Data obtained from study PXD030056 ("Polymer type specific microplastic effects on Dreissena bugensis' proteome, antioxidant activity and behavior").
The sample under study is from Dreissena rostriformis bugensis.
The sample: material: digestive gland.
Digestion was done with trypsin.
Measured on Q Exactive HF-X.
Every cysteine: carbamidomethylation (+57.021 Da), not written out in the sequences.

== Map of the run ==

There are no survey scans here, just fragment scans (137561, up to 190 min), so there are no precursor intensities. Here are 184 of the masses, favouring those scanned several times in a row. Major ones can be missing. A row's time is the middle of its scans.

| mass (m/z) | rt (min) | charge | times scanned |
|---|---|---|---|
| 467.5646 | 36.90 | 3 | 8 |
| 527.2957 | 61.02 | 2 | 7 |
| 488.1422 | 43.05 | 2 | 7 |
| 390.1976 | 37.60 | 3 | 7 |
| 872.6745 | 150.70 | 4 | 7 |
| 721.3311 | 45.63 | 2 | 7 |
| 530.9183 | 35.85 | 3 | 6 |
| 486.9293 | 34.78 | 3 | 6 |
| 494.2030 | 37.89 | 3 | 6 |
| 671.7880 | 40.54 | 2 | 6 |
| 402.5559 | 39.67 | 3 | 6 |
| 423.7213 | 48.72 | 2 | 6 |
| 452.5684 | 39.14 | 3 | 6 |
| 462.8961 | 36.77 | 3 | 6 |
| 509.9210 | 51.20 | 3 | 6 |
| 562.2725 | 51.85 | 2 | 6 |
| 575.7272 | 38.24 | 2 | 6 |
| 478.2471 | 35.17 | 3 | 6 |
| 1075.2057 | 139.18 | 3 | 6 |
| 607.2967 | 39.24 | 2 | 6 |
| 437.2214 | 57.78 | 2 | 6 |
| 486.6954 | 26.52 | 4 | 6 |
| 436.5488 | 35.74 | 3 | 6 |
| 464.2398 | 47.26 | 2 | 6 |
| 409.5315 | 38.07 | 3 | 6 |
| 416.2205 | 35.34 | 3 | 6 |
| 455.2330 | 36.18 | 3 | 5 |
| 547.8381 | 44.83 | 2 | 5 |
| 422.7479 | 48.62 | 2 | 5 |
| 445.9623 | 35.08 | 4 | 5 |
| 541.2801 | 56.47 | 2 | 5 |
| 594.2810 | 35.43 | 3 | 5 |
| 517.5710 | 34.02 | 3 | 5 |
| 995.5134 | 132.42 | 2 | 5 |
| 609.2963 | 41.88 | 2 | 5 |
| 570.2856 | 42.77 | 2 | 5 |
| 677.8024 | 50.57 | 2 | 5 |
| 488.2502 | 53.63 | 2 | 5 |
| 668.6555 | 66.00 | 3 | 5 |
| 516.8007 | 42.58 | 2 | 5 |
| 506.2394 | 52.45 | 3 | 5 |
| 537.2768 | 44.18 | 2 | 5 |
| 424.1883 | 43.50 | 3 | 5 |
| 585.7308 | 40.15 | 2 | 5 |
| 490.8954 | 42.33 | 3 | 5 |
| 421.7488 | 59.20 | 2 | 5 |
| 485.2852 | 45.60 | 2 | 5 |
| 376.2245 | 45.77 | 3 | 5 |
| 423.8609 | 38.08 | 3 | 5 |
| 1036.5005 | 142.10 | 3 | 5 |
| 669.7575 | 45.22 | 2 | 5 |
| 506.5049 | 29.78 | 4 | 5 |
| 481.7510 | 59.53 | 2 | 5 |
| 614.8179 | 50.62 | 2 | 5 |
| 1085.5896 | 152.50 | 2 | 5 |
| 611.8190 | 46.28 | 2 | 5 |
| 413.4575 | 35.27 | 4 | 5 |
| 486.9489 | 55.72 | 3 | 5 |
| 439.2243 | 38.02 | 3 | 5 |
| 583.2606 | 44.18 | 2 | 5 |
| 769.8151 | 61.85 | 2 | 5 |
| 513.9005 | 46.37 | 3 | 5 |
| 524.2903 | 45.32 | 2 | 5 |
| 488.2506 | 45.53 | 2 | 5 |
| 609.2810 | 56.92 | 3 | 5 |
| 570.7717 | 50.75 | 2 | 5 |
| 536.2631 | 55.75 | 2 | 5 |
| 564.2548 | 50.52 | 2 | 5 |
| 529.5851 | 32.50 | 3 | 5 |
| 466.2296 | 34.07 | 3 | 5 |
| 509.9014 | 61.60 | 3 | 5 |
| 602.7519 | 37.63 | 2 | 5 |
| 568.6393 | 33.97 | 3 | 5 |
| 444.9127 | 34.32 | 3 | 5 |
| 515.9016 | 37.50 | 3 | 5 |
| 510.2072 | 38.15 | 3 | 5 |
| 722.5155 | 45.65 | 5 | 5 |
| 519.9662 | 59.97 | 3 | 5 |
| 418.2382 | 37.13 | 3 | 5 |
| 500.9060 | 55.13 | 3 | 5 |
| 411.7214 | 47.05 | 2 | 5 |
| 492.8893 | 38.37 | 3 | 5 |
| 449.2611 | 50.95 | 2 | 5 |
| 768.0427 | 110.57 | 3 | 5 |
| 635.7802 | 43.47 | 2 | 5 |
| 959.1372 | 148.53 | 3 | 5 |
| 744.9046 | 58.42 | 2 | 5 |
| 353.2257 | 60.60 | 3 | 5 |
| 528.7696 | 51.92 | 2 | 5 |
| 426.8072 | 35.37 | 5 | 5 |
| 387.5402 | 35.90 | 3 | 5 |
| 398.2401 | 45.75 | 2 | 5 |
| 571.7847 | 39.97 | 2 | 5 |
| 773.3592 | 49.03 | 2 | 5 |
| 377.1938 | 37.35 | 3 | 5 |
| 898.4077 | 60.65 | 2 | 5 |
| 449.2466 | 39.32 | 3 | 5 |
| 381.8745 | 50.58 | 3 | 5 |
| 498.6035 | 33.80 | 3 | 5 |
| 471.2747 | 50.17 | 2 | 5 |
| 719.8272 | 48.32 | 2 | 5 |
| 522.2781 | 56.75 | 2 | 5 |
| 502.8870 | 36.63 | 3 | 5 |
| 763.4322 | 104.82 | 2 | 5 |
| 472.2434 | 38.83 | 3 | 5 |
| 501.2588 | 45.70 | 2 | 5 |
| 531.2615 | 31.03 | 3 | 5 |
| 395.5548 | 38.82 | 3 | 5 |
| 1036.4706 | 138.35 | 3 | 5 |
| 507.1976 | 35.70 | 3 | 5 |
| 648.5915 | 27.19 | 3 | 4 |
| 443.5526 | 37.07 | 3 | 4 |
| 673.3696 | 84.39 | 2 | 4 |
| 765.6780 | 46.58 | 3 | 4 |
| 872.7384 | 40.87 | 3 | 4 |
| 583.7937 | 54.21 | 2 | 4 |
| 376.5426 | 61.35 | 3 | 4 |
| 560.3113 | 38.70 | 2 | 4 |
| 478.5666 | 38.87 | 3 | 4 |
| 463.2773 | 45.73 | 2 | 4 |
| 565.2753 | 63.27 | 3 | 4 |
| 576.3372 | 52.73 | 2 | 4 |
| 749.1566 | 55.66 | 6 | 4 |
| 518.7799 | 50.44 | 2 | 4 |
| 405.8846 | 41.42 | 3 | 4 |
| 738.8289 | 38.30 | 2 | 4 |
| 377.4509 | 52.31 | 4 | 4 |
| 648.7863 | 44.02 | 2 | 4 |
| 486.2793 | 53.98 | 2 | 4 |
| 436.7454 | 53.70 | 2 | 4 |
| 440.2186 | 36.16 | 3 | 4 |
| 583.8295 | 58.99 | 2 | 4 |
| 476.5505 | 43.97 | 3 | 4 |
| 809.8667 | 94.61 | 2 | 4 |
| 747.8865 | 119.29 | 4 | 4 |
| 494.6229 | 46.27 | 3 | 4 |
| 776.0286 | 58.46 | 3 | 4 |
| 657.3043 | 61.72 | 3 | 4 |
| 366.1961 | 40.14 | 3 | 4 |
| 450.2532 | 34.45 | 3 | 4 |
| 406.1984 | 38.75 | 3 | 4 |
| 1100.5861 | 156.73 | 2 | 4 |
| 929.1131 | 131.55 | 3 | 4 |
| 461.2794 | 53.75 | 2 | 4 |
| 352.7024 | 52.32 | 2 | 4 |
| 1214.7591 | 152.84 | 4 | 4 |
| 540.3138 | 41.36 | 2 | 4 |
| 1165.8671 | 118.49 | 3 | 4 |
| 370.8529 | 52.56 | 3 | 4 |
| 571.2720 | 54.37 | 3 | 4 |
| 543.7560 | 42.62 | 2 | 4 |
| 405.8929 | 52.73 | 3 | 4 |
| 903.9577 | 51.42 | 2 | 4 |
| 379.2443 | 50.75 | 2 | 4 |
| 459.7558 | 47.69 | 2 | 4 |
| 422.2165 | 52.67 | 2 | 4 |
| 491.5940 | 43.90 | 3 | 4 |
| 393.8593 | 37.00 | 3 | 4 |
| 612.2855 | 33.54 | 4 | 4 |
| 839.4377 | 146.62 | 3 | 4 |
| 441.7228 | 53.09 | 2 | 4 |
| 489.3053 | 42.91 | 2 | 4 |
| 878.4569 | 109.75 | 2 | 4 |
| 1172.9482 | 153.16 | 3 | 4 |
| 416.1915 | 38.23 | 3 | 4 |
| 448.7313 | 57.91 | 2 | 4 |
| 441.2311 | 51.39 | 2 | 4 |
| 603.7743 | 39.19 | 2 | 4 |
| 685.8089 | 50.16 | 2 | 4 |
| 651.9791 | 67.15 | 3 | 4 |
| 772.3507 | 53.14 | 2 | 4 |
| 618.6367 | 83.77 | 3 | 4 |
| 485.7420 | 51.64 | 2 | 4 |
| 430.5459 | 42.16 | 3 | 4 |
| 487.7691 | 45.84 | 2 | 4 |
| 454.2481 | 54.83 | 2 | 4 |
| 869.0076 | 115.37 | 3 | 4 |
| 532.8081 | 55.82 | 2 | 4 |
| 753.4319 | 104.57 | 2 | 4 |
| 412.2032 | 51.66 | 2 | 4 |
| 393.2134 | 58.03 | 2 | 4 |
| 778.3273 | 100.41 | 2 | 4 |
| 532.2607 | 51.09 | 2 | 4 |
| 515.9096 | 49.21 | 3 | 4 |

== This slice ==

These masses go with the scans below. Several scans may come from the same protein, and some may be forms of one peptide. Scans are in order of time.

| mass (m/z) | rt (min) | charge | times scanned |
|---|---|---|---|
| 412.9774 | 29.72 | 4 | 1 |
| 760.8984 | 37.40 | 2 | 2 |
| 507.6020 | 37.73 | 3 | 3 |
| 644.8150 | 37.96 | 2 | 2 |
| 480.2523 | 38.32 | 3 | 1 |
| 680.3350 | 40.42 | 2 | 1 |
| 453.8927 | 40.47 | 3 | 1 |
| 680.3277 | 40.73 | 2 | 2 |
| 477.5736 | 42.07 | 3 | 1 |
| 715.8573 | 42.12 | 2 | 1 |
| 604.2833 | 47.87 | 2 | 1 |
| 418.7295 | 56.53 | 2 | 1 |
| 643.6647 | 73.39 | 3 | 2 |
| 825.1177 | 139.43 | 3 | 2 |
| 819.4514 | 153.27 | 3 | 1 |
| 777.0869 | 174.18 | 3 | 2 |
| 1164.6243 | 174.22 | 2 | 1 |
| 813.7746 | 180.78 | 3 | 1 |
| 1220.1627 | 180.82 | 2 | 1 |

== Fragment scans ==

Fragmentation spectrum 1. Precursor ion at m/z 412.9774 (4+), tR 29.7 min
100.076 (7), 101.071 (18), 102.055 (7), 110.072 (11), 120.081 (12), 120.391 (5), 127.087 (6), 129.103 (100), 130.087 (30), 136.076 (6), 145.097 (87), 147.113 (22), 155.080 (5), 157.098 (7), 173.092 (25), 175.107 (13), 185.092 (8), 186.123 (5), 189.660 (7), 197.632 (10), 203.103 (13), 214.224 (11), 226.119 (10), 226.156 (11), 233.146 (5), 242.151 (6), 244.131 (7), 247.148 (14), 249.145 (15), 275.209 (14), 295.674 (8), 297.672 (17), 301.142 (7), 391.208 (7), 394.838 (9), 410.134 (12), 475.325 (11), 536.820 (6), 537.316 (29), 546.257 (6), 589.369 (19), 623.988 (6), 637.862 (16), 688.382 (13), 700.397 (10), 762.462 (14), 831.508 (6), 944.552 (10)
Potential peptides:
1) TATTSDKNLQNSLKK [0.99]
Source protein: Transcription factor BTF3 (DPMN_192604, A0A9D3Y508, Dreissena polymorpha)
Assigned peaks: 147.11 y1 | 275.21 y2 | 475.33 y4 | 589.37 y5 | 944.55 y8 | 637.86 y11++ | 688.38 y12++ | 173.09 b2 | 129.10 y1-H2O | 130.09 y1-NH3 | 700.40 y6-NH3 | 155.08 b2-H2O | 145.10 a2 | 101.07 imm. Q

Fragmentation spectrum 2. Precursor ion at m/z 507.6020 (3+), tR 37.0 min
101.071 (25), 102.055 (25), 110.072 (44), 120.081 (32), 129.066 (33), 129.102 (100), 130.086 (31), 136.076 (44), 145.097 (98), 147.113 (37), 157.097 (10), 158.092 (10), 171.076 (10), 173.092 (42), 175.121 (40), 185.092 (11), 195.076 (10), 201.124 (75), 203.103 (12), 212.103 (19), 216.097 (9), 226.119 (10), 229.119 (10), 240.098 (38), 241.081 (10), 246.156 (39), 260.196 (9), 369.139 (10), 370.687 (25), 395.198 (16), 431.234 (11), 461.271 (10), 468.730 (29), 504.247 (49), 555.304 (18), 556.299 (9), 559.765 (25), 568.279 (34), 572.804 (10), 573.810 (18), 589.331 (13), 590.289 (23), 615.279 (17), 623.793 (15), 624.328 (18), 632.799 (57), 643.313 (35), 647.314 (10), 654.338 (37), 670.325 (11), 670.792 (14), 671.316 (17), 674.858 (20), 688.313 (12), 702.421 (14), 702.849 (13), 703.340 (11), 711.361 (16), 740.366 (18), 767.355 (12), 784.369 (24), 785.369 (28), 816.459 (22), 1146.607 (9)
Relative to scan 1, the neutral mass is about 128.10 Da lighter. The peaks in common include scan 1's b2 and y1. Shifted by that mass, divided by the ion's charge: scan 1's y5 to 461.27 (y4 here), y8 to 816.46 (y7 here), y11++ to 573.81 (y10++ here), y12++ to 624.33 (y11++ here).
Potential peptides:
1) TATTSDKNLQNSLK [0.99]
Source protein: Transcription factor BTF3 (DPMN_192604, A0A9D3Y508, Dreissena polymorpha)
Assigned peaks: 147.11 y1 | 260.20 y2 | 461.27 y4 | 589.33 y5 | 702.42 y6 | 816.46 y7 | 1146.61 y10 | 573.81 y10++ | 624.33 y11++ | 674.86 y12++ | 173.09 b2 | 129.10 y1-H2O | 130.09 y1-NH3 | 688.31 b7-NH3 | 145.10 a2 | 101.07 imm. Q

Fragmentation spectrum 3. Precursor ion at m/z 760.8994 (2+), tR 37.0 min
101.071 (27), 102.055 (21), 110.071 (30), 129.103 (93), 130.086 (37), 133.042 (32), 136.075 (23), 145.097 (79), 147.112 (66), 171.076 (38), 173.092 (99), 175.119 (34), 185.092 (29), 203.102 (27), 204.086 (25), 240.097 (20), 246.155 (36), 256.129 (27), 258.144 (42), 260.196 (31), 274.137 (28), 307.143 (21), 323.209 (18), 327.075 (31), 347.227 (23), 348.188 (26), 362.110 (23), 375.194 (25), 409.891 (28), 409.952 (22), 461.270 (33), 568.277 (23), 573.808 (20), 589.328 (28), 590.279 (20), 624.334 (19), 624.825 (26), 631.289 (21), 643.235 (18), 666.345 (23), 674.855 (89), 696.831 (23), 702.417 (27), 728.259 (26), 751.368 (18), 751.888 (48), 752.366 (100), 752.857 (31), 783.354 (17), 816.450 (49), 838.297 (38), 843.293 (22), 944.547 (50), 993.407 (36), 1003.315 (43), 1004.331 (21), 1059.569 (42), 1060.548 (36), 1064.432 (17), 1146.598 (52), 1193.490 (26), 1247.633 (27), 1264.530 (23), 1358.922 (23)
Same neutral mass as scan 2, in a different charge state and at about the same time. The peaks in common include that scan's y4, y5, y6, y7, y10, y10++, y11++ and y12++.
Potential peptides:
1) TATTSDKNLQNSLK [0.99]
Source protein: Transcription factor BTF3 (DPMN_192604, A0A9D3Y508, Dreissena polymorpha)
Assigned peaks: 147.11 y1 | 260.20 y2 | 347.23 y3 | 461.27 y4 | 589.33 y5 | 702.42 y6 | 816.45 y7 | 944.55 y8 | 1059.57 y9 | 1146.60 y10 | 573.81 y10++ | 624.33 y11++ | 674.86 y12++ | 173.09 b2 | 274.14 b3 | 375.19 b4 | 1060.55 b10 | 129.10 y1-H2O | 130.09 y1-NH3 | 666.35 y12-NH3++ | 256.13 b3-H2O | 145.10 a2 | 751.89 p-H2O++ | 185.09 TT-H2O internal | 203.10 TT internal | 101.07 imm. Q

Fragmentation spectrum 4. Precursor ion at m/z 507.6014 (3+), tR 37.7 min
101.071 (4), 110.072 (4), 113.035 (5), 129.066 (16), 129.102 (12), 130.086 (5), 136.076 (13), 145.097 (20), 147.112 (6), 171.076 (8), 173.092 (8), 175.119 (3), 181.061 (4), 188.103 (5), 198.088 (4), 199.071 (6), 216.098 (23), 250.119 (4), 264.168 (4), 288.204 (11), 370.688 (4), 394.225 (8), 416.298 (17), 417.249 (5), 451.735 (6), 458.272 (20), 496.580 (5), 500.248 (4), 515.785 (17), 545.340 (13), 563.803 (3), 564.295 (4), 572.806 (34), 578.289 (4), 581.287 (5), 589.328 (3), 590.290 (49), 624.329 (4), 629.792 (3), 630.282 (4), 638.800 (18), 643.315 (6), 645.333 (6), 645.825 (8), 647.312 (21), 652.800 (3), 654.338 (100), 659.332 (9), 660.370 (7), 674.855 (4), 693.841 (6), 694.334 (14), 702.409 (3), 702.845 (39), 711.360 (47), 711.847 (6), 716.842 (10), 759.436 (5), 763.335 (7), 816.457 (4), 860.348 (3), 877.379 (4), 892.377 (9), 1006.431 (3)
Same precursor as scan 2. Shared peaks include that scan's b2, y1, y5, y6, y7, y11++ and y12++.
Potential peptides:
1) TATTSDKNLQNSLK [0.90]
Source protein: Transcription factor BTF3 (DPMN_192604, A0A9D3Y508, Dreissena polymorpha)
Assigned peaks: 147.11 y1 | 589.33 y5 | 702.41 y6 | 816.46 y7 | 624.33 y11++ | 674.86 y12++ | 173.09 b2 | 129.10 y1-H2O | 130.09 y1-NH3 | 145.10 a2 | 101.07 imm. Q
Another precursor seems to contribute: TNYNDRVDEIRK (3+), giving 216.10 b2 | 416.30 y3 | 545.34 y4 | 660.37 y5 | 759.44 y6

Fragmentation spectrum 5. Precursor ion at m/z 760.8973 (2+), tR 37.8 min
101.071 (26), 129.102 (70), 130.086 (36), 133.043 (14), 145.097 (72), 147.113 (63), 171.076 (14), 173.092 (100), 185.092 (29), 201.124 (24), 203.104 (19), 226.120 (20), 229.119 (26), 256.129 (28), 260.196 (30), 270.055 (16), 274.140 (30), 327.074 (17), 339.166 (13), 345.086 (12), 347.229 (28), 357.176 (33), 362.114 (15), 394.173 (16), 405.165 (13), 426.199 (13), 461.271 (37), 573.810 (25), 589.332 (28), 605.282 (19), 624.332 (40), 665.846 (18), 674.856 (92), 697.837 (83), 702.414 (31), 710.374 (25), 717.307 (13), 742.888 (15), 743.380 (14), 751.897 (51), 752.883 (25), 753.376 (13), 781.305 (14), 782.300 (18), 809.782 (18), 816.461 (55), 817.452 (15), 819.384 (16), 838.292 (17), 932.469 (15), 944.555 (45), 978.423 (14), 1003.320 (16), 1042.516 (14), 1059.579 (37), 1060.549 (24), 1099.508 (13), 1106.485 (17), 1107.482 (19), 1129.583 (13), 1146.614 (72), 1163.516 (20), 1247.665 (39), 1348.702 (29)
Same neutral mass as scan 4, in a different charge state and at about the same time. Recurring here: scan 4's b2, y1, y5, y6, y7, y11++ and y12++.
Potential peptides:
1) TATTSDKNLQNSLK [0.99]
Source protein: Transcription factor BTF3 (DPMN_192604, A0A9D3Y508, Dreissena polymorpha)
Assigned peaks: 147.11 y1 | 260.20 y2 | 347.23 y3 | 461.27 y4 | 589.33 y5 | 702.41 y6 | 816.46 y7 | 944.56 y8 | 1059.58 y9 | 1146.61 y10 | 573.81 y10++ | 1247.67 y11 | 624.33 y11++ | 1348.70 y12 | 674.86 y12++ | 710.37 y13++ | 173.09 b2 | 274.14 b3 | 819.38 b8 | 932.47 b9 | 129.10 y1-H2O | 130.09 y1-NH3 | 1129.58 y10-NH3 | 665.85 y12-H2O++ | 256.13 b3-H2O | 357.18 b4-H2O | 1042.52 b10-H2O | 145.10 a2 | 751.90 p-H2O++ | 185.09 TT-H2O internal | 201.12 SL internal | 203.10 TT internal | 101.07 imm. Q

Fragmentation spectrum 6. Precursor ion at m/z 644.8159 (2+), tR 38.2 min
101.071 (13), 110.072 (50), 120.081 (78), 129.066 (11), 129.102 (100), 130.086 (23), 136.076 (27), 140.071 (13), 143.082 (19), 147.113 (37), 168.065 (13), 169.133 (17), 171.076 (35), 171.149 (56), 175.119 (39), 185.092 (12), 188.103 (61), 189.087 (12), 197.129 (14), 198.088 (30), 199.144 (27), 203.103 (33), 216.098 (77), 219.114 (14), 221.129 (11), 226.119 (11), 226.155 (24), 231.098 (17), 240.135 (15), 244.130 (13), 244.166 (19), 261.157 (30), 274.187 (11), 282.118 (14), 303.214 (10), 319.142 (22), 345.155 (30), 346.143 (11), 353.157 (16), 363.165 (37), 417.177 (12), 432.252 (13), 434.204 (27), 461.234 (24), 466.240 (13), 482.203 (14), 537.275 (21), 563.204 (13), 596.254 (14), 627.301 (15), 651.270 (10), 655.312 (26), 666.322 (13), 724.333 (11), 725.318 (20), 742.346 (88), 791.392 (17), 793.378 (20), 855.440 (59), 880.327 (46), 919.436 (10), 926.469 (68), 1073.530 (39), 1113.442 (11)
Potential peptides:
1) NTFAISGHAENK [0.99]
Source protein: Transcription factor BTF3 (DPMN_192604, A0A9D3Y508, Dreissena polymorpha)
Assigned peaks: 147.11 y1 | 261.16 y2 | 461.23 y4 | 655.31 y6 | 742.35 y7 | 855.44 y8 | 926.47 y9 | 1073.53 y10 | 537.28 y10++ | 216.10 b2 | 363.17 b3 | 434.20 b4 | 129.10 y1-H2O | 130.09 y1-NH3 | 244.13 y2-NH3 | 724.33 y7-H2O | 725.32 y7-NH3 | 198.09 b2-H2O | 345.16 b3-H2O | 346.14 b3-NH3 | 417.18 b4-NH3 | 188.10 a2 | 219.11 FA internal | 282.12 SGH internal | 353.16 SGHA internal | 110.07 imm. H | 120.08 imm. F

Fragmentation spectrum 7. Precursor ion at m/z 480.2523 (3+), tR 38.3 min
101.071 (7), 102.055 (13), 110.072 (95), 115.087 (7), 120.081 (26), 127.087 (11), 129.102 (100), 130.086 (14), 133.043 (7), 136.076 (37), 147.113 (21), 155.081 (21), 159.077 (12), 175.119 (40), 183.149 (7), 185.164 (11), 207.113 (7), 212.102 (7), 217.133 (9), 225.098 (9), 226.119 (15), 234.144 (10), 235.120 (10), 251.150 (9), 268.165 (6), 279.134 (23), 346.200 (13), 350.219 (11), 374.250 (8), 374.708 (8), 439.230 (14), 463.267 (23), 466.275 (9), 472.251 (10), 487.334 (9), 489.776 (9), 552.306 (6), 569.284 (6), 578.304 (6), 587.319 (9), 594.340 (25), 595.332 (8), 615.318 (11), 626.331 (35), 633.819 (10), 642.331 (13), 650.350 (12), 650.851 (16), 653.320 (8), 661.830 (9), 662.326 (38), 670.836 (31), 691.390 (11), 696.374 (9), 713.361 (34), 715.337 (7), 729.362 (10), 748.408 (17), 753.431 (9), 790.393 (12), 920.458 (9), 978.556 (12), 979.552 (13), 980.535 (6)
Potential peptides:
1) KVGSFGDGPGAYKR [0.90]
Source protein: Uncharacterized protein (DPMN_113787, A0A9D4KIV2, Dreissena polymorpha)
Assigned peaks: 175.12 y1 | 466.28 y3 | 594.34 y5 | 691.39 y6 | 346.20 y6++ | 748.41 y7 | 374.71 y7++ | 920.46 y9 | 268.17 b3-NH3 | 251.15 b5-H2O++ | 212.10 GPG internal | 226.12 PGA internal | 120.08 imm. F | 136.08 imm. Y

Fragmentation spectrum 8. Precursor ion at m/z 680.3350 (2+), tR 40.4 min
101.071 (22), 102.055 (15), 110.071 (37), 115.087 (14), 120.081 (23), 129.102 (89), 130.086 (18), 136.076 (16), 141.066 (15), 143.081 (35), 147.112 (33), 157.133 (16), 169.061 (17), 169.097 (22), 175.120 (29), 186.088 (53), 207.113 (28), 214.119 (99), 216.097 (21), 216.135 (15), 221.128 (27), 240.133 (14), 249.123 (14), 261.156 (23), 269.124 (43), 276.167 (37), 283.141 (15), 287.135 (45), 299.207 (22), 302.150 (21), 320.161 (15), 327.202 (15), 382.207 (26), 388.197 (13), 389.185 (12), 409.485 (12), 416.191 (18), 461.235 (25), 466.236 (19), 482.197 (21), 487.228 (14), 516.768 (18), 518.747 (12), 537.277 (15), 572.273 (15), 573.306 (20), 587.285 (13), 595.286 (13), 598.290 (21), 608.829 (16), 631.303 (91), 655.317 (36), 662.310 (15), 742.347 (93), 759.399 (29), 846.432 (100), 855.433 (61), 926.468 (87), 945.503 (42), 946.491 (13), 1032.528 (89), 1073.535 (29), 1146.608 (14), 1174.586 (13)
Compared with scan 6, this peptide measures about 71.04 Da heavier. Shared peaks include scan 6's y2, y4, y6, y7, y8, y9, y10 and y10++. Moved by the same mass: scan 6's b2 to 287.14 (b3 here).
Potential peptides:
1) ANTFAISGHAENK [0.99]
Source protein: Transcription factor BTF3 (DPMN_192604, A0A9D3Y508, Dreissena polymorpha)
Assigned peaks: 147.11 y1 | 261.16 y2 | 461.24 y4 | 598.29 y5 | 655.32 y6 | 742.35 y7 | 855.43 y8 | 926.47 y9 | 1073.54 y10 | 537.28 y10++ | 1174.59 y11 | 186.09 b2 | 287.14 b3 | 129.10 y1-H2O | 130.09 y1-NH3 | 169.06 b2-NH3 | 269.12 b3-H2O | 416.19 b4-H2O | 487.23 b5-H2O | 302.15 TFA-H2O internal | 320.16 TFA internal | 102.06 imm. E | 110.07 imm. H | 120.08 imm. F

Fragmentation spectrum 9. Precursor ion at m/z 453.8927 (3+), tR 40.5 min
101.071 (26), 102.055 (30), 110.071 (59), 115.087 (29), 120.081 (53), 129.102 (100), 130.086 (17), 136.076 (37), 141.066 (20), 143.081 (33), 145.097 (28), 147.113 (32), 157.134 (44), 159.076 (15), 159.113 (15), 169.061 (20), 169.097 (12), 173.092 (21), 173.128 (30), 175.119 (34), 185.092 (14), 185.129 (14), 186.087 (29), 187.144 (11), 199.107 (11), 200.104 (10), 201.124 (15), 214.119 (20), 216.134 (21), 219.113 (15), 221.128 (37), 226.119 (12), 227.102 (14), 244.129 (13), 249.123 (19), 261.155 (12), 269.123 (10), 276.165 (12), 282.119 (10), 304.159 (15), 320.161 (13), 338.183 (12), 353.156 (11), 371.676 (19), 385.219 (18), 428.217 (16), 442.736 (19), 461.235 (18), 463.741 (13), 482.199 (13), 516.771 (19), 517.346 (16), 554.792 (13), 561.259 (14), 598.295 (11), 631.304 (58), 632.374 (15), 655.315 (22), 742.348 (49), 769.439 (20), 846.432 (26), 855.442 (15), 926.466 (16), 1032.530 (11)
The same neutral mass as scan 8, in a different charge state and at about the same time. Shared peaks include that scan's y1, y2, y4, y5, y6, y7, y8 and y9.
Potential peptides:
1) ANTFAISGHAENK [0.99]
Source protein: Transcription factor BTF3 (DPMN_192604, A0A9D3Y508, Dreissena polymorpha)
Assigned peaks: 147.11 y1 | 261.16 y2 | 461.24 y4 | 598.30 y5 | 655.32 y6 | 742.35 y7 | 371.68 y7++ | 855.44 y8 | 428.22 y8++ | 926.47 y9 | 463.74 y9++ | 186.09 b2 | 129.10 y1-H2O | 130.09 y1-NH3 | 244.13 y2-NH3 | 169.06 b2-NH3 | 269.12 b3-H2O | 282.12 SGH internal | 320.16 TFA internal | 353.16 SGHA internal | 102.06 imm. E | 110.07 imm. H | 120.08 imm. F

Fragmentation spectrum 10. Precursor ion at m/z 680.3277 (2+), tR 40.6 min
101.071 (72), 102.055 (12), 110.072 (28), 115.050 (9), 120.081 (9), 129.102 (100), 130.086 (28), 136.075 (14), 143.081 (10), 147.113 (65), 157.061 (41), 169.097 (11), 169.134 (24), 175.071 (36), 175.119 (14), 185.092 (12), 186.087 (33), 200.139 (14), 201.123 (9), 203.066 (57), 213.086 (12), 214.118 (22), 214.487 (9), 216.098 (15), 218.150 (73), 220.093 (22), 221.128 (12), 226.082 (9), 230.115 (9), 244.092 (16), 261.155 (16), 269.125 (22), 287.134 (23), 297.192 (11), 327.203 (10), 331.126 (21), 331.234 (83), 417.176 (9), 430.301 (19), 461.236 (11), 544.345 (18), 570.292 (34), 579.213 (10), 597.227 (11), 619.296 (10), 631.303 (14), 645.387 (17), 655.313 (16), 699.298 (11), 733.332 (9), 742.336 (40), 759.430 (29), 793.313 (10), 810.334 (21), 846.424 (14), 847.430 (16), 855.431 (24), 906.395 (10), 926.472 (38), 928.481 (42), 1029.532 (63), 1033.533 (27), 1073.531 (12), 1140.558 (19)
Same precursor as scan 8 and at about the same time. Recurring here: scan 8's b3, y1, y2, y4, y6, y8, y9 and y10.
Potential peptides:
1) ANTFAISGHAENK [0.90]
Source protein: Transcription factor BTF3 (DPMN_192604, A0A9D3Y508, Dreissena polymorpha)
Assigned peaks: 147.11 y1 | 261.16 y2 | 461.24 y4 | 655.31 y6 | 855.43 y8 | 926.47 y9 | 1073.53 y10 | 186.09 b2 | 287.13 b3 | 129.10 y1-H2O | 130.09 y1-NH3 | 269.13 b3-H2O | 417.18 b4-NH3 | 102.06 imm. E | 110.07 imm. H | 120.08 imm. F

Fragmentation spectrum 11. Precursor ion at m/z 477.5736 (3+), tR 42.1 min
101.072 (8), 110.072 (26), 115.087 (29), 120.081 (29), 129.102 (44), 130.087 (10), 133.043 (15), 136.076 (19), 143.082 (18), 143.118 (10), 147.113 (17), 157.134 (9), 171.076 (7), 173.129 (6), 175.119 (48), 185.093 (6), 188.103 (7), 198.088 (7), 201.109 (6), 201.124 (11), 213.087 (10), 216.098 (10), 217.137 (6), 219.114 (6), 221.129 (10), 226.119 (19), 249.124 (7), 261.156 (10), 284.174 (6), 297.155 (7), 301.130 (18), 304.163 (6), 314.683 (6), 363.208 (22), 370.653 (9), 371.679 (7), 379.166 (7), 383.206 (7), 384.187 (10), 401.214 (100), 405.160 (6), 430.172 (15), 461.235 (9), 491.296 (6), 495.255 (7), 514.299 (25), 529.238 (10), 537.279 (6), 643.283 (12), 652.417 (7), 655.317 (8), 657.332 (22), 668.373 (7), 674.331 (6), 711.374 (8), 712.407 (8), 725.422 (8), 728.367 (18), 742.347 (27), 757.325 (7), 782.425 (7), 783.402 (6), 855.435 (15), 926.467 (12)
Compared with scan 9, this peptide measures about 71.04 Da heavier. Recurring here: that scan's y1, y2, y4, y6, y7, y7++, y8 and y9.
Potential peptides:
1) AANTFAISGHAENK [0.99]
Source protein: Transcription factor BTF3 (DPMN_192604, A0A9D3Y508, Dreissena polymorpha)
Assigned peaks: 147.11 y1 | 261.16 y2 | 461.24 y4 | 655.32 y6 | 742.35 y7 | 371.68 y7++ | 855.44 y8 | 926.47 y9 | 537.28 y10++ | 143.08 b2 | 129.10 y1-H2O | 130.09 y1-NH3 | 115.09 a2 | 110.07 imm. H | 120.08 imm. F

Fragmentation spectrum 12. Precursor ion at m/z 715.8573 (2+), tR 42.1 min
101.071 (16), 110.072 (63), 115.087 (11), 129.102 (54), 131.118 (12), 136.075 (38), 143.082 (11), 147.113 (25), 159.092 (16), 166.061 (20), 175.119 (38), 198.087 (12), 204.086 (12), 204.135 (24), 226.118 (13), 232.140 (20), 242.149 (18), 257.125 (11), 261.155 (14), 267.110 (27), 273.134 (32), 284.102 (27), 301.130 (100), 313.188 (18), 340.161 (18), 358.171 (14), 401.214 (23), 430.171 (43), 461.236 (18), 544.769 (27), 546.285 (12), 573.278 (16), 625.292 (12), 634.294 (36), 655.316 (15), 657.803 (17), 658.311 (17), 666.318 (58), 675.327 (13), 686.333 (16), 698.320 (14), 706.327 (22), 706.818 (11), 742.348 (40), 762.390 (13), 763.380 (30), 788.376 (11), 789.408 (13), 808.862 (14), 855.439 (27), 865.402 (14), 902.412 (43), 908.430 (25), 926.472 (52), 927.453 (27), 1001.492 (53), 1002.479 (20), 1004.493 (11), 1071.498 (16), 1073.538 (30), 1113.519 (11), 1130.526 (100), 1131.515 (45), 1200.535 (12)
The same neutral mass as scan 11, at another charge and at about the same time. Shared peaks include scan 11's b2, y1, y2, y4, y6, y7, y8 and y9.
Potential peptides:
1) AANTFAISGHAENK [0.99]
Source protein: Transcription factor BTF3 (DPMN_192604, A0A9D3Y508, Dreissena polymorpha)
Assigned peaks: 147.11 y1 | 261.16 y2 | 461.24 y4 | 655.32 y6 | 742.35 y7 | 855.44 y8 | 926.47 y9 | 1073.54 y10 | 143.08 b2 | 257.13 b3 | 358.17 b4 | 129.10 y1-H2O | 340.16 b4-H2O | 634.29 b13-NH3++ | 115.09 a2 | 110.07 imm. H

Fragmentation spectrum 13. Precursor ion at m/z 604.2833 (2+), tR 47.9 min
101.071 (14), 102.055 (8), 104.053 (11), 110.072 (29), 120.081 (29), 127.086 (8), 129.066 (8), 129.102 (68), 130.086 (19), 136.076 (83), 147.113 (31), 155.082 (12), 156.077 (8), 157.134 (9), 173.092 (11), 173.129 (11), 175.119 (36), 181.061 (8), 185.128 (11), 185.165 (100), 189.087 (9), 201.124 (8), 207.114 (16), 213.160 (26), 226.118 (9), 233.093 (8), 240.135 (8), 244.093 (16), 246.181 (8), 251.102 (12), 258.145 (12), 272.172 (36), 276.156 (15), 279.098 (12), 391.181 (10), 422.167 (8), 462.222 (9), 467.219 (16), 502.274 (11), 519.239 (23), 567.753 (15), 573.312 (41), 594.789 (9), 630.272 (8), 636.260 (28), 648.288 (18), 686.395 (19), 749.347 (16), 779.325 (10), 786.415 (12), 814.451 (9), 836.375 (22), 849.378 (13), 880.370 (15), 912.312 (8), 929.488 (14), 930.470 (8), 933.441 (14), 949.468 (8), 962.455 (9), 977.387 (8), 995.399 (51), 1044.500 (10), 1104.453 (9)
Potential peptides:
1) YDDQLAQQAR [0.90]
Source protein: AAA+ ATPase domain-containing protein (DPMN_129490, A0A9D4JYB0, Dreissena polymorpha)
Assigned peaks: 175.12 y1 | 502.27 y4 | 573.31 y5 | 686.40 y6 | 814.45 y7 | 929.49 y8 | 1044.50 y9 | 279.10 b2 | 251.10 a2 | 101.07 imm. Q | 136.08 imm. Y

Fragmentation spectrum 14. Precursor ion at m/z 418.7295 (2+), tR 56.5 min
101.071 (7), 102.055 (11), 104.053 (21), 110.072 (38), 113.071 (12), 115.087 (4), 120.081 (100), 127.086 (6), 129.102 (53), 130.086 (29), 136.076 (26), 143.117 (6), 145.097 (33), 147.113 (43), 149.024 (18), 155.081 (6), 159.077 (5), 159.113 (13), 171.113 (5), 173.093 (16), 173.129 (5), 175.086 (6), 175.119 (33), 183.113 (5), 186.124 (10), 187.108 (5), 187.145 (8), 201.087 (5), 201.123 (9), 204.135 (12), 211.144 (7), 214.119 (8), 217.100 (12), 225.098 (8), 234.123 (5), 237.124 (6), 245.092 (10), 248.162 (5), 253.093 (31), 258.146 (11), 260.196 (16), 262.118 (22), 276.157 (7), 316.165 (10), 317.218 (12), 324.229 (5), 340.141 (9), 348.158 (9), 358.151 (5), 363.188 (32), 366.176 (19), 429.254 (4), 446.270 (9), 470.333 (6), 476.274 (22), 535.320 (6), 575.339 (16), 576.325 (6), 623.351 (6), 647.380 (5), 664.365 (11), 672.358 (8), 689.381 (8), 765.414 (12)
Potential peptides:
1) FNVLSEK [0.95]
Source protein: VWFD domain-containing protein (DPMN_057009, A0A9D4HU52, Dreissena polymorpha)
Assigned peaks: 147.11 y1 | 276.16 y2 | 363.19 y3 | 476.27 y4 | 575.34 y5 | 689.38 y6 | 262.12 b2 | 129.10 y1-H2O | 130.09 y1-NH3 | 258.15 y2-H2O | 672.36 y6-NH3 | 245.09 b2-NH3 | 234.12 a2 | 102.06 imm. E | 120.08 imm. F

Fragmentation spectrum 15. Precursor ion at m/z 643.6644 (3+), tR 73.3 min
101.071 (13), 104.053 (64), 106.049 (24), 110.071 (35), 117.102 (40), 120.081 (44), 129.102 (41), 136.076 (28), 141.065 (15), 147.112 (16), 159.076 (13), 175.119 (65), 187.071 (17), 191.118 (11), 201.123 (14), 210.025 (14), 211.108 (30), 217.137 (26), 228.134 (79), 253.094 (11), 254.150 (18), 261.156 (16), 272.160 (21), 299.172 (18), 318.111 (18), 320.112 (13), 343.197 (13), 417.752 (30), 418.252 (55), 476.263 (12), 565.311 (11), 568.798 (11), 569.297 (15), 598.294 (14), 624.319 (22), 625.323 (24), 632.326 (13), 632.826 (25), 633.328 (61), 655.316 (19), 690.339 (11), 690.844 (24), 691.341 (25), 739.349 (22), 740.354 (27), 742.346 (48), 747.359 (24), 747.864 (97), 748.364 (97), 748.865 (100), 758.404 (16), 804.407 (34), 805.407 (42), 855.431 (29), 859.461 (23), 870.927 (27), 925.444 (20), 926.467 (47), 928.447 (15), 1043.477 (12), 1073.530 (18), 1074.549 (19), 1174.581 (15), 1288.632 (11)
Relative to scan 12, the neutral mass is about 498.27 Da heavier. The peaks in common include that scan's y1, y2, y6, y7, y8, y9 and y10.
Potential peptides:
1) VQASLAANTFAISGHAENK [0.99]
Source protein: Transcription factor BTF3 (DPMN_192604, A0A9D3Y508, Dreissena polymorpha)
Assigned peaks: 147.11 y1 | 261.16 y2 | 598.29 y5 | 655.32 y6 | 742.35 y7 | 855.43 y8 | 926.47 y9 | 1073.53 y10 | 1174.58 y11 | 1288.63 y12 | 228.13 b2 | 299.17 b3 | 1074.55 b11 | 129.10 y1-H2O | 211.11 b2-NH3 | 254.15 ASL-H2O internal | 272.16 ASL internal | 343.20 ASLA internal | 101.07 imm. Q | 110.07 imm. H | 120.08 imm. F

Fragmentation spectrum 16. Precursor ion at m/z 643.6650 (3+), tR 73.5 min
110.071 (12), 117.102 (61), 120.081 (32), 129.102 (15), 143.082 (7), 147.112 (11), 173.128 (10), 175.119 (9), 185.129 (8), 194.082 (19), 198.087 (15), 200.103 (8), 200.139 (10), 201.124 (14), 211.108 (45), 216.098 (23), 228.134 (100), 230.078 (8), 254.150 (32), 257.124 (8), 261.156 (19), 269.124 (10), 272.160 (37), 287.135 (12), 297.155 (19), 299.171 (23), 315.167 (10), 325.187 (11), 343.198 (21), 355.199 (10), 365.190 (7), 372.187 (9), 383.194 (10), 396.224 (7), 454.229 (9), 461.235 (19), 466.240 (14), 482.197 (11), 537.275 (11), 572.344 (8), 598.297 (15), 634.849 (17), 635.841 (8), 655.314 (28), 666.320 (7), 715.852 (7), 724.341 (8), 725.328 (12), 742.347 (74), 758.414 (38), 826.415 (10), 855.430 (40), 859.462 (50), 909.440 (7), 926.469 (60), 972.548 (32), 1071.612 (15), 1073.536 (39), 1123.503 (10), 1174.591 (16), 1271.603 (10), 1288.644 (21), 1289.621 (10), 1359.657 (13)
Same precursor as scan 15 and at about the same time. The peaks in common include scan 15's y2, y5, y6, y7, y8, y9, y10 and y11.
Potential peptides:
1) VQASLAANTFAISGHAENK [0.99]
Source protein: Transcription factor BTF3 (DPMN_192604, A0A9D3Y508, Dreissena polymorpha)
Assigned peaks: 147.11 y1 | 261.16 y2 | 461.24 y4 | 598.30 y5 | 655.31 y6 | 742.35 y7 | 855.43 y8 | 926.47 y9 | 1073.54 y10 | 537.28 y10++ | 1174.59 y11 | 1359.66 y13 | 715.85 y14++ | 228.13 b2 | 299.17 b3 | 129.10 y1-H2O | 372.19 y3-H2O | 724.34 y7-H2O | 725.33 y7-NH3 | 909.44 y9-NH3 | 1271.60 y12-NH3 | 211.11 b2-NH3 | 826.42 b17-NH3++ | 200.14 a2 | 143.08 AA internal | 173.13 SL-CO internal | 185.13 LA internal | 198.09 NT-H2O internal | 200.10 QA internal | 201.12 SL internal | 216.10 NT internal | 254.15 ASL-H2O internal | 257.12 AAN internal | 269.12 QAS-H2O internal | 272.16 ASL internal | 287.14 QAS internal | 343.20 ASLA internal | 110.07 imm. H | 120.08 imm. F

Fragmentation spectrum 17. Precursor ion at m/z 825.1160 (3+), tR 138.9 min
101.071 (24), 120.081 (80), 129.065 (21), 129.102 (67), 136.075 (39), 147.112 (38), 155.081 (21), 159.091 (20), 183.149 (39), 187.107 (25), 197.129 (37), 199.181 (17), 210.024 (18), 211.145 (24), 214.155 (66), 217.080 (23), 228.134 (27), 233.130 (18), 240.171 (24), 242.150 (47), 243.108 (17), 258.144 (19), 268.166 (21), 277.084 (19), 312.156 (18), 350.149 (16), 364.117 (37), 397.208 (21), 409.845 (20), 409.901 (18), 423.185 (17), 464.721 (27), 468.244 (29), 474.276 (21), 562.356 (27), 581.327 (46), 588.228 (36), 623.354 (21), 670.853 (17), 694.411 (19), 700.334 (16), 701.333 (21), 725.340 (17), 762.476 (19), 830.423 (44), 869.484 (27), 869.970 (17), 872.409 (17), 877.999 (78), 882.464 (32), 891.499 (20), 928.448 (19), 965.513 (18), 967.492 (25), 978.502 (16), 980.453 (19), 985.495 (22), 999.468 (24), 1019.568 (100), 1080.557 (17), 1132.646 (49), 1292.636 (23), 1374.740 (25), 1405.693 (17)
Potential peptides:
1) QISEM[+15.9949]LPGILNQLGAESLSSLKK at M+1 [0.99]
Source protein: Transcription factor BTF3 (DPMN_192604, A0A9D3Y508, Dreissena polymorpha)
Assigned peaks: 147.11 y1 | 562.36 y5 | 762.48 y7 | 891.50 y8 | 1019.57 y10 | 1132.65 y11 | 1374.74 y13 | 878.00 y17++ | 242.15 b2 | 872.41 b8 | 985.50 b9 | 129.10 y1-H2O | 869.48 y17-NH3++ | 312.16 b3-NH3 | 588.23 b5-NH3 | 700.33 b6-H2O | 967.49 b9-H2O | 1080.56 b10-H2O | 101.07 a1 | 214.16 a2 | 268.17 LPG internal | 364.12 SEM[+15.9949] internal | 701.33 b6-H2O isotope

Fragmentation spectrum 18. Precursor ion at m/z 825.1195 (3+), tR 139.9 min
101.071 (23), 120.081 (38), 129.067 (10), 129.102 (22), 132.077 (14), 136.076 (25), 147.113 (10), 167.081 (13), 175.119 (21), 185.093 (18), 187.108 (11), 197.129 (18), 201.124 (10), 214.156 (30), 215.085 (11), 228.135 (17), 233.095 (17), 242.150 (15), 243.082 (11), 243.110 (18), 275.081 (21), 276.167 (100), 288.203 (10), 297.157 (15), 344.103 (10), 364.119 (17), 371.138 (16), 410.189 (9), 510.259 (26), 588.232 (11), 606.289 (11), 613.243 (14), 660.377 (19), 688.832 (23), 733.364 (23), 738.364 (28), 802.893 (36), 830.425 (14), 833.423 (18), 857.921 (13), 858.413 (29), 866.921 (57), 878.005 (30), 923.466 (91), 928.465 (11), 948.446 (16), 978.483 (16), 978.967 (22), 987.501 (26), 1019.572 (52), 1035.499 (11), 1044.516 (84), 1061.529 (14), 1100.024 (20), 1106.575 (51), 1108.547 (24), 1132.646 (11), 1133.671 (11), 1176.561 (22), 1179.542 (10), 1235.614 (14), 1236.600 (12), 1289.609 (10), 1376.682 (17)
Potential peptides:
1) QISEM[+15.9949]LPGILNQLGAESLSSLKK at M+1 [0.60]
Source protein: Transcription factor BTF3 (DPMN_192604, A0A9D3Y508, Dreissena polymorpha), if the peptide is right
Assigned peaks: 147.11 y1 | 1019.57 y10 | 878.01 y17++ | 242.15 b2 | 129.10 y1-H2O | 588.23 b5-NH3 | 101.07 a1 | 214.16 a2

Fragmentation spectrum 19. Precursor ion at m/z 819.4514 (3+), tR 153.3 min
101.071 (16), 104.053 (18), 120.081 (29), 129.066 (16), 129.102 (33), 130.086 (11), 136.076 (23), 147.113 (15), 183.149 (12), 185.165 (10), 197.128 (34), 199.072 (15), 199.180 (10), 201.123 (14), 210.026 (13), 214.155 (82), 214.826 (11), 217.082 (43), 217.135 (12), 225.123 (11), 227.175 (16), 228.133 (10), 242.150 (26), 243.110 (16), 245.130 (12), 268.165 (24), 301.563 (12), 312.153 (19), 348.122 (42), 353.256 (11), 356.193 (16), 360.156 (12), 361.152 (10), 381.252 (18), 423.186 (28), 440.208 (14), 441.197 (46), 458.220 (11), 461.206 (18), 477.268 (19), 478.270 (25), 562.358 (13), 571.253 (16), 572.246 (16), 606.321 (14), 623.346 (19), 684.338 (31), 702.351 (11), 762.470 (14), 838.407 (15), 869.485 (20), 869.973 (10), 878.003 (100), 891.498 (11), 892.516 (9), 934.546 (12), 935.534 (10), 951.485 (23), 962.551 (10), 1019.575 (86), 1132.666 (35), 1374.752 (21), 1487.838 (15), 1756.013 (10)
Potential peptides:
1) QISEMLPGILNQLGAESLSSLKK [0.99]
Source protein: Transcription factor BTF3 (DPMN_192604, A0A9D3Y508, Dreissena polymorpha)
Assigned peaks: 147.11 y1 | 562.36 y5 | 762.47 y7 | 962.55 y9 | 1019.58 y10 | 1132.67 y11 | 1374.75 y13 | 1487.84 y14 | 878.00 y17++ | 934.55 y18++ | 242.15 b2 | 458.22 b4 | 702.35 b6 | 129.10 y1-H2O | 130.09 y1-NH3 | 869.49 y17-NH3++ | 225.12 b2-NH3 | 312.15 b3-NH3 | 440.21 b4-H2O | 441.20 b4-NH3 | 571.25 b5-H2O | 572.25 b5-NH3 | 684.34 b6-H2O | 838.41 b8-H2O | 951.49 b9-H2O | 101.07 a1 | 214.16 a2 | 129.07 GA internal | 199.07 SE-H2O internal | 199.18 IL-CO internal | 201.12 IS internal | 217.08 SE internal | 217.14 ML-CO internal | 227.18 IL internal | 228.13 LN internal | 243.11 NQ internal | 245.13 ML internal | 268.17 LPG internal | 348.12 SEM internal | 356.19 LNQ internal | 381.25 LPGI internal | 461.21 ISEM internal | 623.35 PGILNQ internal | 104.05 imm. M

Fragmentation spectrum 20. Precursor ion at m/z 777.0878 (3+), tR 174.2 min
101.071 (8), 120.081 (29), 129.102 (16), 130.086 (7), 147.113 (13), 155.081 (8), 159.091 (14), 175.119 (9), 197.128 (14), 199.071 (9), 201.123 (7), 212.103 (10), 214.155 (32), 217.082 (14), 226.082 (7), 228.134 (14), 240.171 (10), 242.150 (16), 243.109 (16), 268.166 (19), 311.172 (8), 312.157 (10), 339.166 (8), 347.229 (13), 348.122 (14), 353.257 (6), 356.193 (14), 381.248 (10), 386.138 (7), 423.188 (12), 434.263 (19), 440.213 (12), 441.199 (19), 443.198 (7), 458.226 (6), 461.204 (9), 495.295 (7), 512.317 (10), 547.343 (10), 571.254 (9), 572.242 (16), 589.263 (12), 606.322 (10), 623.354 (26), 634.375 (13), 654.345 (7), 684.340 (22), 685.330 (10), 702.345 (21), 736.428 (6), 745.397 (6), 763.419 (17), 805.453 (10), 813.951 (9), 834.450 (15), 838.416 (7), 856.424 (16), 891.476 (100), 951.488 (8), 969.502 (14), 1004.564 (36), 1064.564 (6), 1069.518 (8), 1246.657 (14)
Potential peptides:
1) QISEMLPGILNQLGAESLSSLK at M+1 [0.99]
Source protein: Transcription factor BTF3 (DPMN_192604, A0A9D3Y508, Dreissena polymorpha)
Assigned peaks: 147.11 y1 | 347.23 y3 | 434.26 y4 | 547.34 y5 | 634.38 y6 | 763.42 y7 | 834.45 y8 | 891.48 y9 | 1004.56 y10 | 1246.66 y12 | 813.95 y16++ | 242.15 b2 | 458.23 b4 | 589.26 b5 | 702.35 b6 | 856.42 b8 | 969.50 b9 | 129.10 y1-H2O | 130.09 y1-NH3 | 745.40 y7-H2O | 805.45 y16-NH3++ | 311.17 b3-H2O | 312.16 b3-NH3 | 440.21 b4-H2O | 441.20 b4-NH3 | 571.25 b5-H2O | 572.24 b5-NH3 | 684.34 b6-H2O | 685.33 b6-NH3 | 838.42 b8-H2O | 951.49 b9-H2O | 1064.56 b10-H2O | 101.07 a1 | 214.16 a2 | 155.08 PG internal | 199.07 SE-H2O internal | 201.12 IS internal | 217.08 SE internal | 228.13 LN internal | 243.11 NQ internal | 268.17 LPG internal | 348.12 SEM internal | 356.19 LNQ internal | 381.25 LPGI internal | 461.20 ISEM internal | 495.30 PGILN internal | 623.35 PGILNQ internal

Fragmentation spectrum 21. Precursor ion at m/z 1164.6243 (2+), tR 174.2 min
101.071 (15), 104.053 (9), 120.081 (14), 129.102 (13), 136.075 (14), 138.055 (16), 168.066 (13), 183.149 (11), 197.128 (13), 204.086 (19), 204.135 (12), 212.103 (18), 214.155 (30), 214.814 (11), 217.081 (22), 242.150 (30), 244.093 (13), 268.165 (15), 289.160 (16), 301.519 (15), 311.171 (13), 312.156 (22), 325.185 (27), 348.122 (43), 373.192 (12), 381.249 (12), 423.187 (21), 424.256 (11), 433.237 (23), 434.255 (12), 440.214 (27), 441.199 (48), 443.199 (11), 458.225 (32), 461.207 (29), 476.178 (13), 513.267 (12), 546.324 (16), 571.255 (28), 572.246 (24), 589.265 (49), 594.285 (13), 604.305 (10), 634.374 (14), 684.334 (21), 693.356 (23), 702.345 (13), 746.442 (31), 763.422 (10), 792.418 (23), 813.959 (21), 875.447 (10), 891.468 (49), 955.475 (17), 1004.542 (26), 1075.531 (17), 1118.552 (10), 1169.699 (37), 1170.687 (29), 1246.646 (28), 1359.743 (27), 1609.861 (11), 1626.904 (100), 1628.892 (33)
Compared with scan 19, this peptide measures about 128.10 Da lighter. The peaks in common include scan 19's b2, b4 and b6. Moved by the same mass: scan 19's y5 to 434.26 (y4 here), y7 to 634.37 (y6 here), y10 to 891.47 (y9 here), y13 to 1246.65 (y12 here), y14 to 1359.74 (y13 here).
Potential peptides:
1) QISEMLPGILNQLGAESLSSLK [0.90]
Source protein: Transcription factor BTF3 (DPMN_192604, A0A9D3Y508, Dreissena polymorpha)
Assigned peaks: 434.26 y4 | 634.37 y6 | 763.42 y7 | 891.47 y9 | 1246.65 y12 | 1359.74 y13 | 1626.90 y16 | 813.96 y16++ | 242.15 b2 | 458.23 b4 | 589.27 b5 | 702.35 b6 | 129.10 y1-H2O | 1609.86 y16-NH3 | 311.17 b3-H2O | 312.16 b3-NH3 | 440.21 b4-H2O | 441.20 b4-NH3 | 571.26 b5-H2O | 572.25 b5-NH3 | 684.33 b6-H2O | 101.07 a1 | 214.16 a2 | 217.08 SE internal | 268.17 LPG internal | 348.12 SEM internal | 381.25 LPGI internal | 461.21 ISEM internal | 104.05 imm. M

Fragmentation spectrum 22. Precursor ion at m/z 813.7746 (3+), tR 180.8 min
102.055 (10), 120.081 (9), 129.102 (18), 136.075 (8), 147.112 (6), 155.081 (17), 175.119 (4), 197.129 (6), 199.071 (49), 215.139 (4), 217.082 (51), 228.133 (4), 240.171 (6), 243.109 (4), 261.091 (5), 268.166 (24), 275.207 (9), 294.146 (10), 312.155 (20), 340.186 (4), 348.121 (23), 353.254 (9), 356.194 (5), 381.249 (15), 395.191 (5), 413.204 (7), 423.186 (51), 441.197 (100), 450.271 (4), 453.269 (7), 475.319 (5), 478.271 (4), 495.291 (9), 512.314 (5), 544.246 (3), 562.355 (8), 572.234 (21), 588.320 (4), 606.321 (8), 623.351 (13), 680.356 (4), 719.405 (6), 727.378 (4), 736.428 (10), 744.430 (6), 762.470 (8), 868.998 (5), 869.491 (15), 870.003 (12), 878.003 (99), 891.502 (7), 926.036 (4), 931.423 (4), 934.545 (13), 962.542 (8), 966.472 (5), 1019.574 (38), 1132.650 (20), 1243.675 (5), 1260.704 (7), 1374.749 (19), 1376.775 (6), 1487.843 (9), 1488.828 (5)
Against scan 19, the neutral mass is about 17.03 Da lighter. Shared peaks include that scan's y7, y9, y10, y11, y13, y14, y17++ and y18++. Shifted by that mass: scan 19's b4 to 441.20.
Potential peptides:
1) [-17.0265]-QISEMLPGILNQLGAESLSSLKK [0.99]
Source protein: Transcription factor BTF3 (DPMN_192604, A0A9D3Y508, Dreissena polymorpha)
Assigned peaks: 147.11 y1 | 275.21 y2 | 475.32 y4 | 562.36 y5 | 762.47 y7 | 891.50 y8 | 962.54 y9 | 1019.57 y10 | 1132.65 y11 | 1260.70 y12 | 1374.75 y13 | 1487.84 y14 | 744.43 y14++ | 878.00 y17++ | 934.55 y18++ | 312.16 b3 | 441.20 b4 | 572.23 b5 | 129.10 y1-H2O | 1243.68 y12-NH3 | 869.00 y17-H2O++ | 869.49 y17-NH3++ | 926.04 y18-NH3++ | 294.15 b3-H2O | 423.19 b4-H2O | 197.13 a2 | 413.20 a4 | 544.25 a5 | 155.08 PG internal | 199.07 SE-H2O internal | 217.08 SE internal | 228.13 LN internal | 243.11 NQ internal | 261.09 EM internal | 268.17 LPG internal | 348.12 SEM internal | 356.19 LNQ internal | 381.25 LPGI internal | 495.29 PGILN internal | 623.35 PGILNQ internal | 102.06 imm. E

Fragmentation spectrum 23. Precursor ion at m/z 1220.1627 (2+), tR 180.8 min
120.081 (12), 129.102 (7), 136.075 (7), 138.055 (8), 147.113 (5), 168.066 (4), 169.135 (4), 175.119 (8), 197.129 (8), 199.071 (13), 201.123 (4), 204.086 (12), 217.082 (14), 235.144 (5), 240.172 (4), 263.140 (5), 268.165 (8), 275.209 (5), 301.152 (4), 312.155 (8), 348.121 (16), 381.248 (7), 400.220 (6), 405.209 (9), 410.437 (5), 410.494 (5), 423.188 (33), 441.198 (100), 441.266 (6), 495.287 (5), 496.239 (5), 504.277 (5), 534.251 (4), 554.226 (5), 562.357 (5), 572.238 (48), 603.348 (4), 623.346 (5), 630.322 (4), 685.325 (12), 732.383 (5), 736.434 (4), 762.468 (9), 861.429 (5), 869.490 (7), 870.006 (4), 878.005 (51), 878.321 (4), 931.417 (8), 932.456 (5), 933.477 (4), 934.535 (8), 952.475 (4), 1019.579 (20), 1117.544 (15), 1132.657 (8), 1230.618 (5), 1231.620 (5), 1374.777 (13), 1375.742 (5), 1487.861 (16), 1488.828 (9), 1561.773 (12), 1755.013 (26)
The same neutral mass as scan 22, at another charge and at about the same time. Shared peaks include that scan's y5, y7, y10, y11, y13, y14, y17++ and y18++.
Potential peptides:
1) [-17.0265]-QISEMLPGILNQLGAESLSSLKK [0.99]
Source protein: Transcription factor BTF3 (DPMN_192604, A0A9D3Y508, Dreissena polymorpha)
Assigned peaks: 147.11 y1 | 275.21 y2 | 562.36 y5 | 762.47 y7 | 1019.58 y10 | 1132.66 y11 | 1374.78 y13 | 1487.86 y14 | 1755.01 y17 | 878.01 y17++ | 934.54 y18++ | 312.16 b3 | 441.20 b4 | 572.24 b5 | 685.33 b6 | 952.48 b9 | 129.10 y1-H2O | 869.49 y17-NH3++ | 423.19 b4-H2O | 554.23 b5-H2O | 197.13 a2 | 199.07 SE-H2O internal | 201.12 IS internal | 217.08 SE internal | 268.17 LPG internal | 348.12 SEM internal | 381.25 LPGI internal

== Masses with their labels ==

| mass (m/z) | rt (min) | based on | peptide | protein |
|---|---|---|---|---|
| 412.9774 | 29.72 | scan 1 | TATTSDKNLQNSLKK | Transcription factor BTF3 (A0A9D3Y508) |
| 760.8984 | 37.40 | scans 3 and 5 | TATTSDKNLQNSLK | Transcription factor BTF3 (A0A9D3Y508) |
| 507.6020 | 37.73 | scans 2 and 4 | TATTSDKNLQNSLK | Transcription factor BTF3 (A0A9D3Y508) |
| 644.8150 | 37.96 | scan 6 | NTFAISGHAENK | Transcription factor BTF3 (A0A9D3Y508) |
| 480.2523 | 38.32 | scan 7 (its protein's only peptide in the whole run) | KVGSFGDGPGAYKR | Uncharacterized protein (A0A9D4KIV2) (rests on one peptide) |
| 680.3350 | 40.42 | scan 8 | ANTFAISGHAENK | Transcription factor BTF3 (A0A9D3Y508) |
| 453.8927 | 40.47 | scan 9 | ANTFAISGHAENK | Transcription factor BTF3 (A0A9D3Y508) |
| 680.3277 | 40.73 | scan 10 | ANTFAISGHAENK | Transcription factor BTF3 (A0A9D3Y508) |
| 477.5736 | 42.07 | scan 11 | AANTFAISGHAENK | Transcription factor BTF3 (A0A9D3Y508) |
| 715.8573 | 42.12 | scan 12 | AANTFAISGHAENK | Transcription factor BTF3 (A0A9D3Y508) |
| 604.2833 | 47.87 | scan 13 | YDDQLAQQAR | AAA+ ATPase domain-containing protein (A0A9D4JYB0) |
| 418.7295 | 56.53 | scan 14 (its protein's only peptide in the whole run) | FNVLSEK | VWFD domain-containing protein (A0A9D4HU52) (rests on one peptide) |
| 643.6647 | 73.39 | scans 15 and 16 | VQASLAANTFAISGHAENK | Transcription factor BTF3 (A0A9D3Y508) |
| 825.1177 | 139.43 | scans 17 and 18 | QISEM[+15.9949]LPGILNQLGAESLSSLKK at M+1 | Transcription factor BTF3 (A0A9D3Y508) |
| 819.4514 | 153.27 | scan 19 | QISEMLPGILNQLGAESLSSLKK | Transcription factor BTF3 (A0A9D3Y508) |
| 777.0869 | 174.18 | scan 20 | QISEMLPGILNQLGAESLSSLK at M+1 | Transcription factor BTF3 (A0A9D3Y508) |
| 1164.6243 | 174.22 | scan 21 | QISEMLPGILNQLGAESLSSLK | Transcription factor BTF3 (A0A9D3Y508) |
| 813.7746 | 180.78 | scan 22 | [-17.0265]-QISEMLPGILNQLGAESLSSLKK | Transcription factor BTF3 (A0A9D3Y508) |
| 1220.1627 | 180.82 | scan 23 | [-17.0265]-QISEMLPGILNQLGAESLSSLKK | Transcription factor BTF3 (A0A9D3Y508) |

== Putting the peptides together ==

- Scans 1, 2, 3, 4, 5, 6, 8, 9, 10, 11, 12, 15, 16, 17, 19, 20, 21, 22 and 23: 8 peptides of Transcription factor BTF3 (DPMN_192604, A0A9D3Y508, Dreissena polymorpha). These scans cover residues 33-47 and 76-117 of its 169 residues. Scan 18 may belong here too.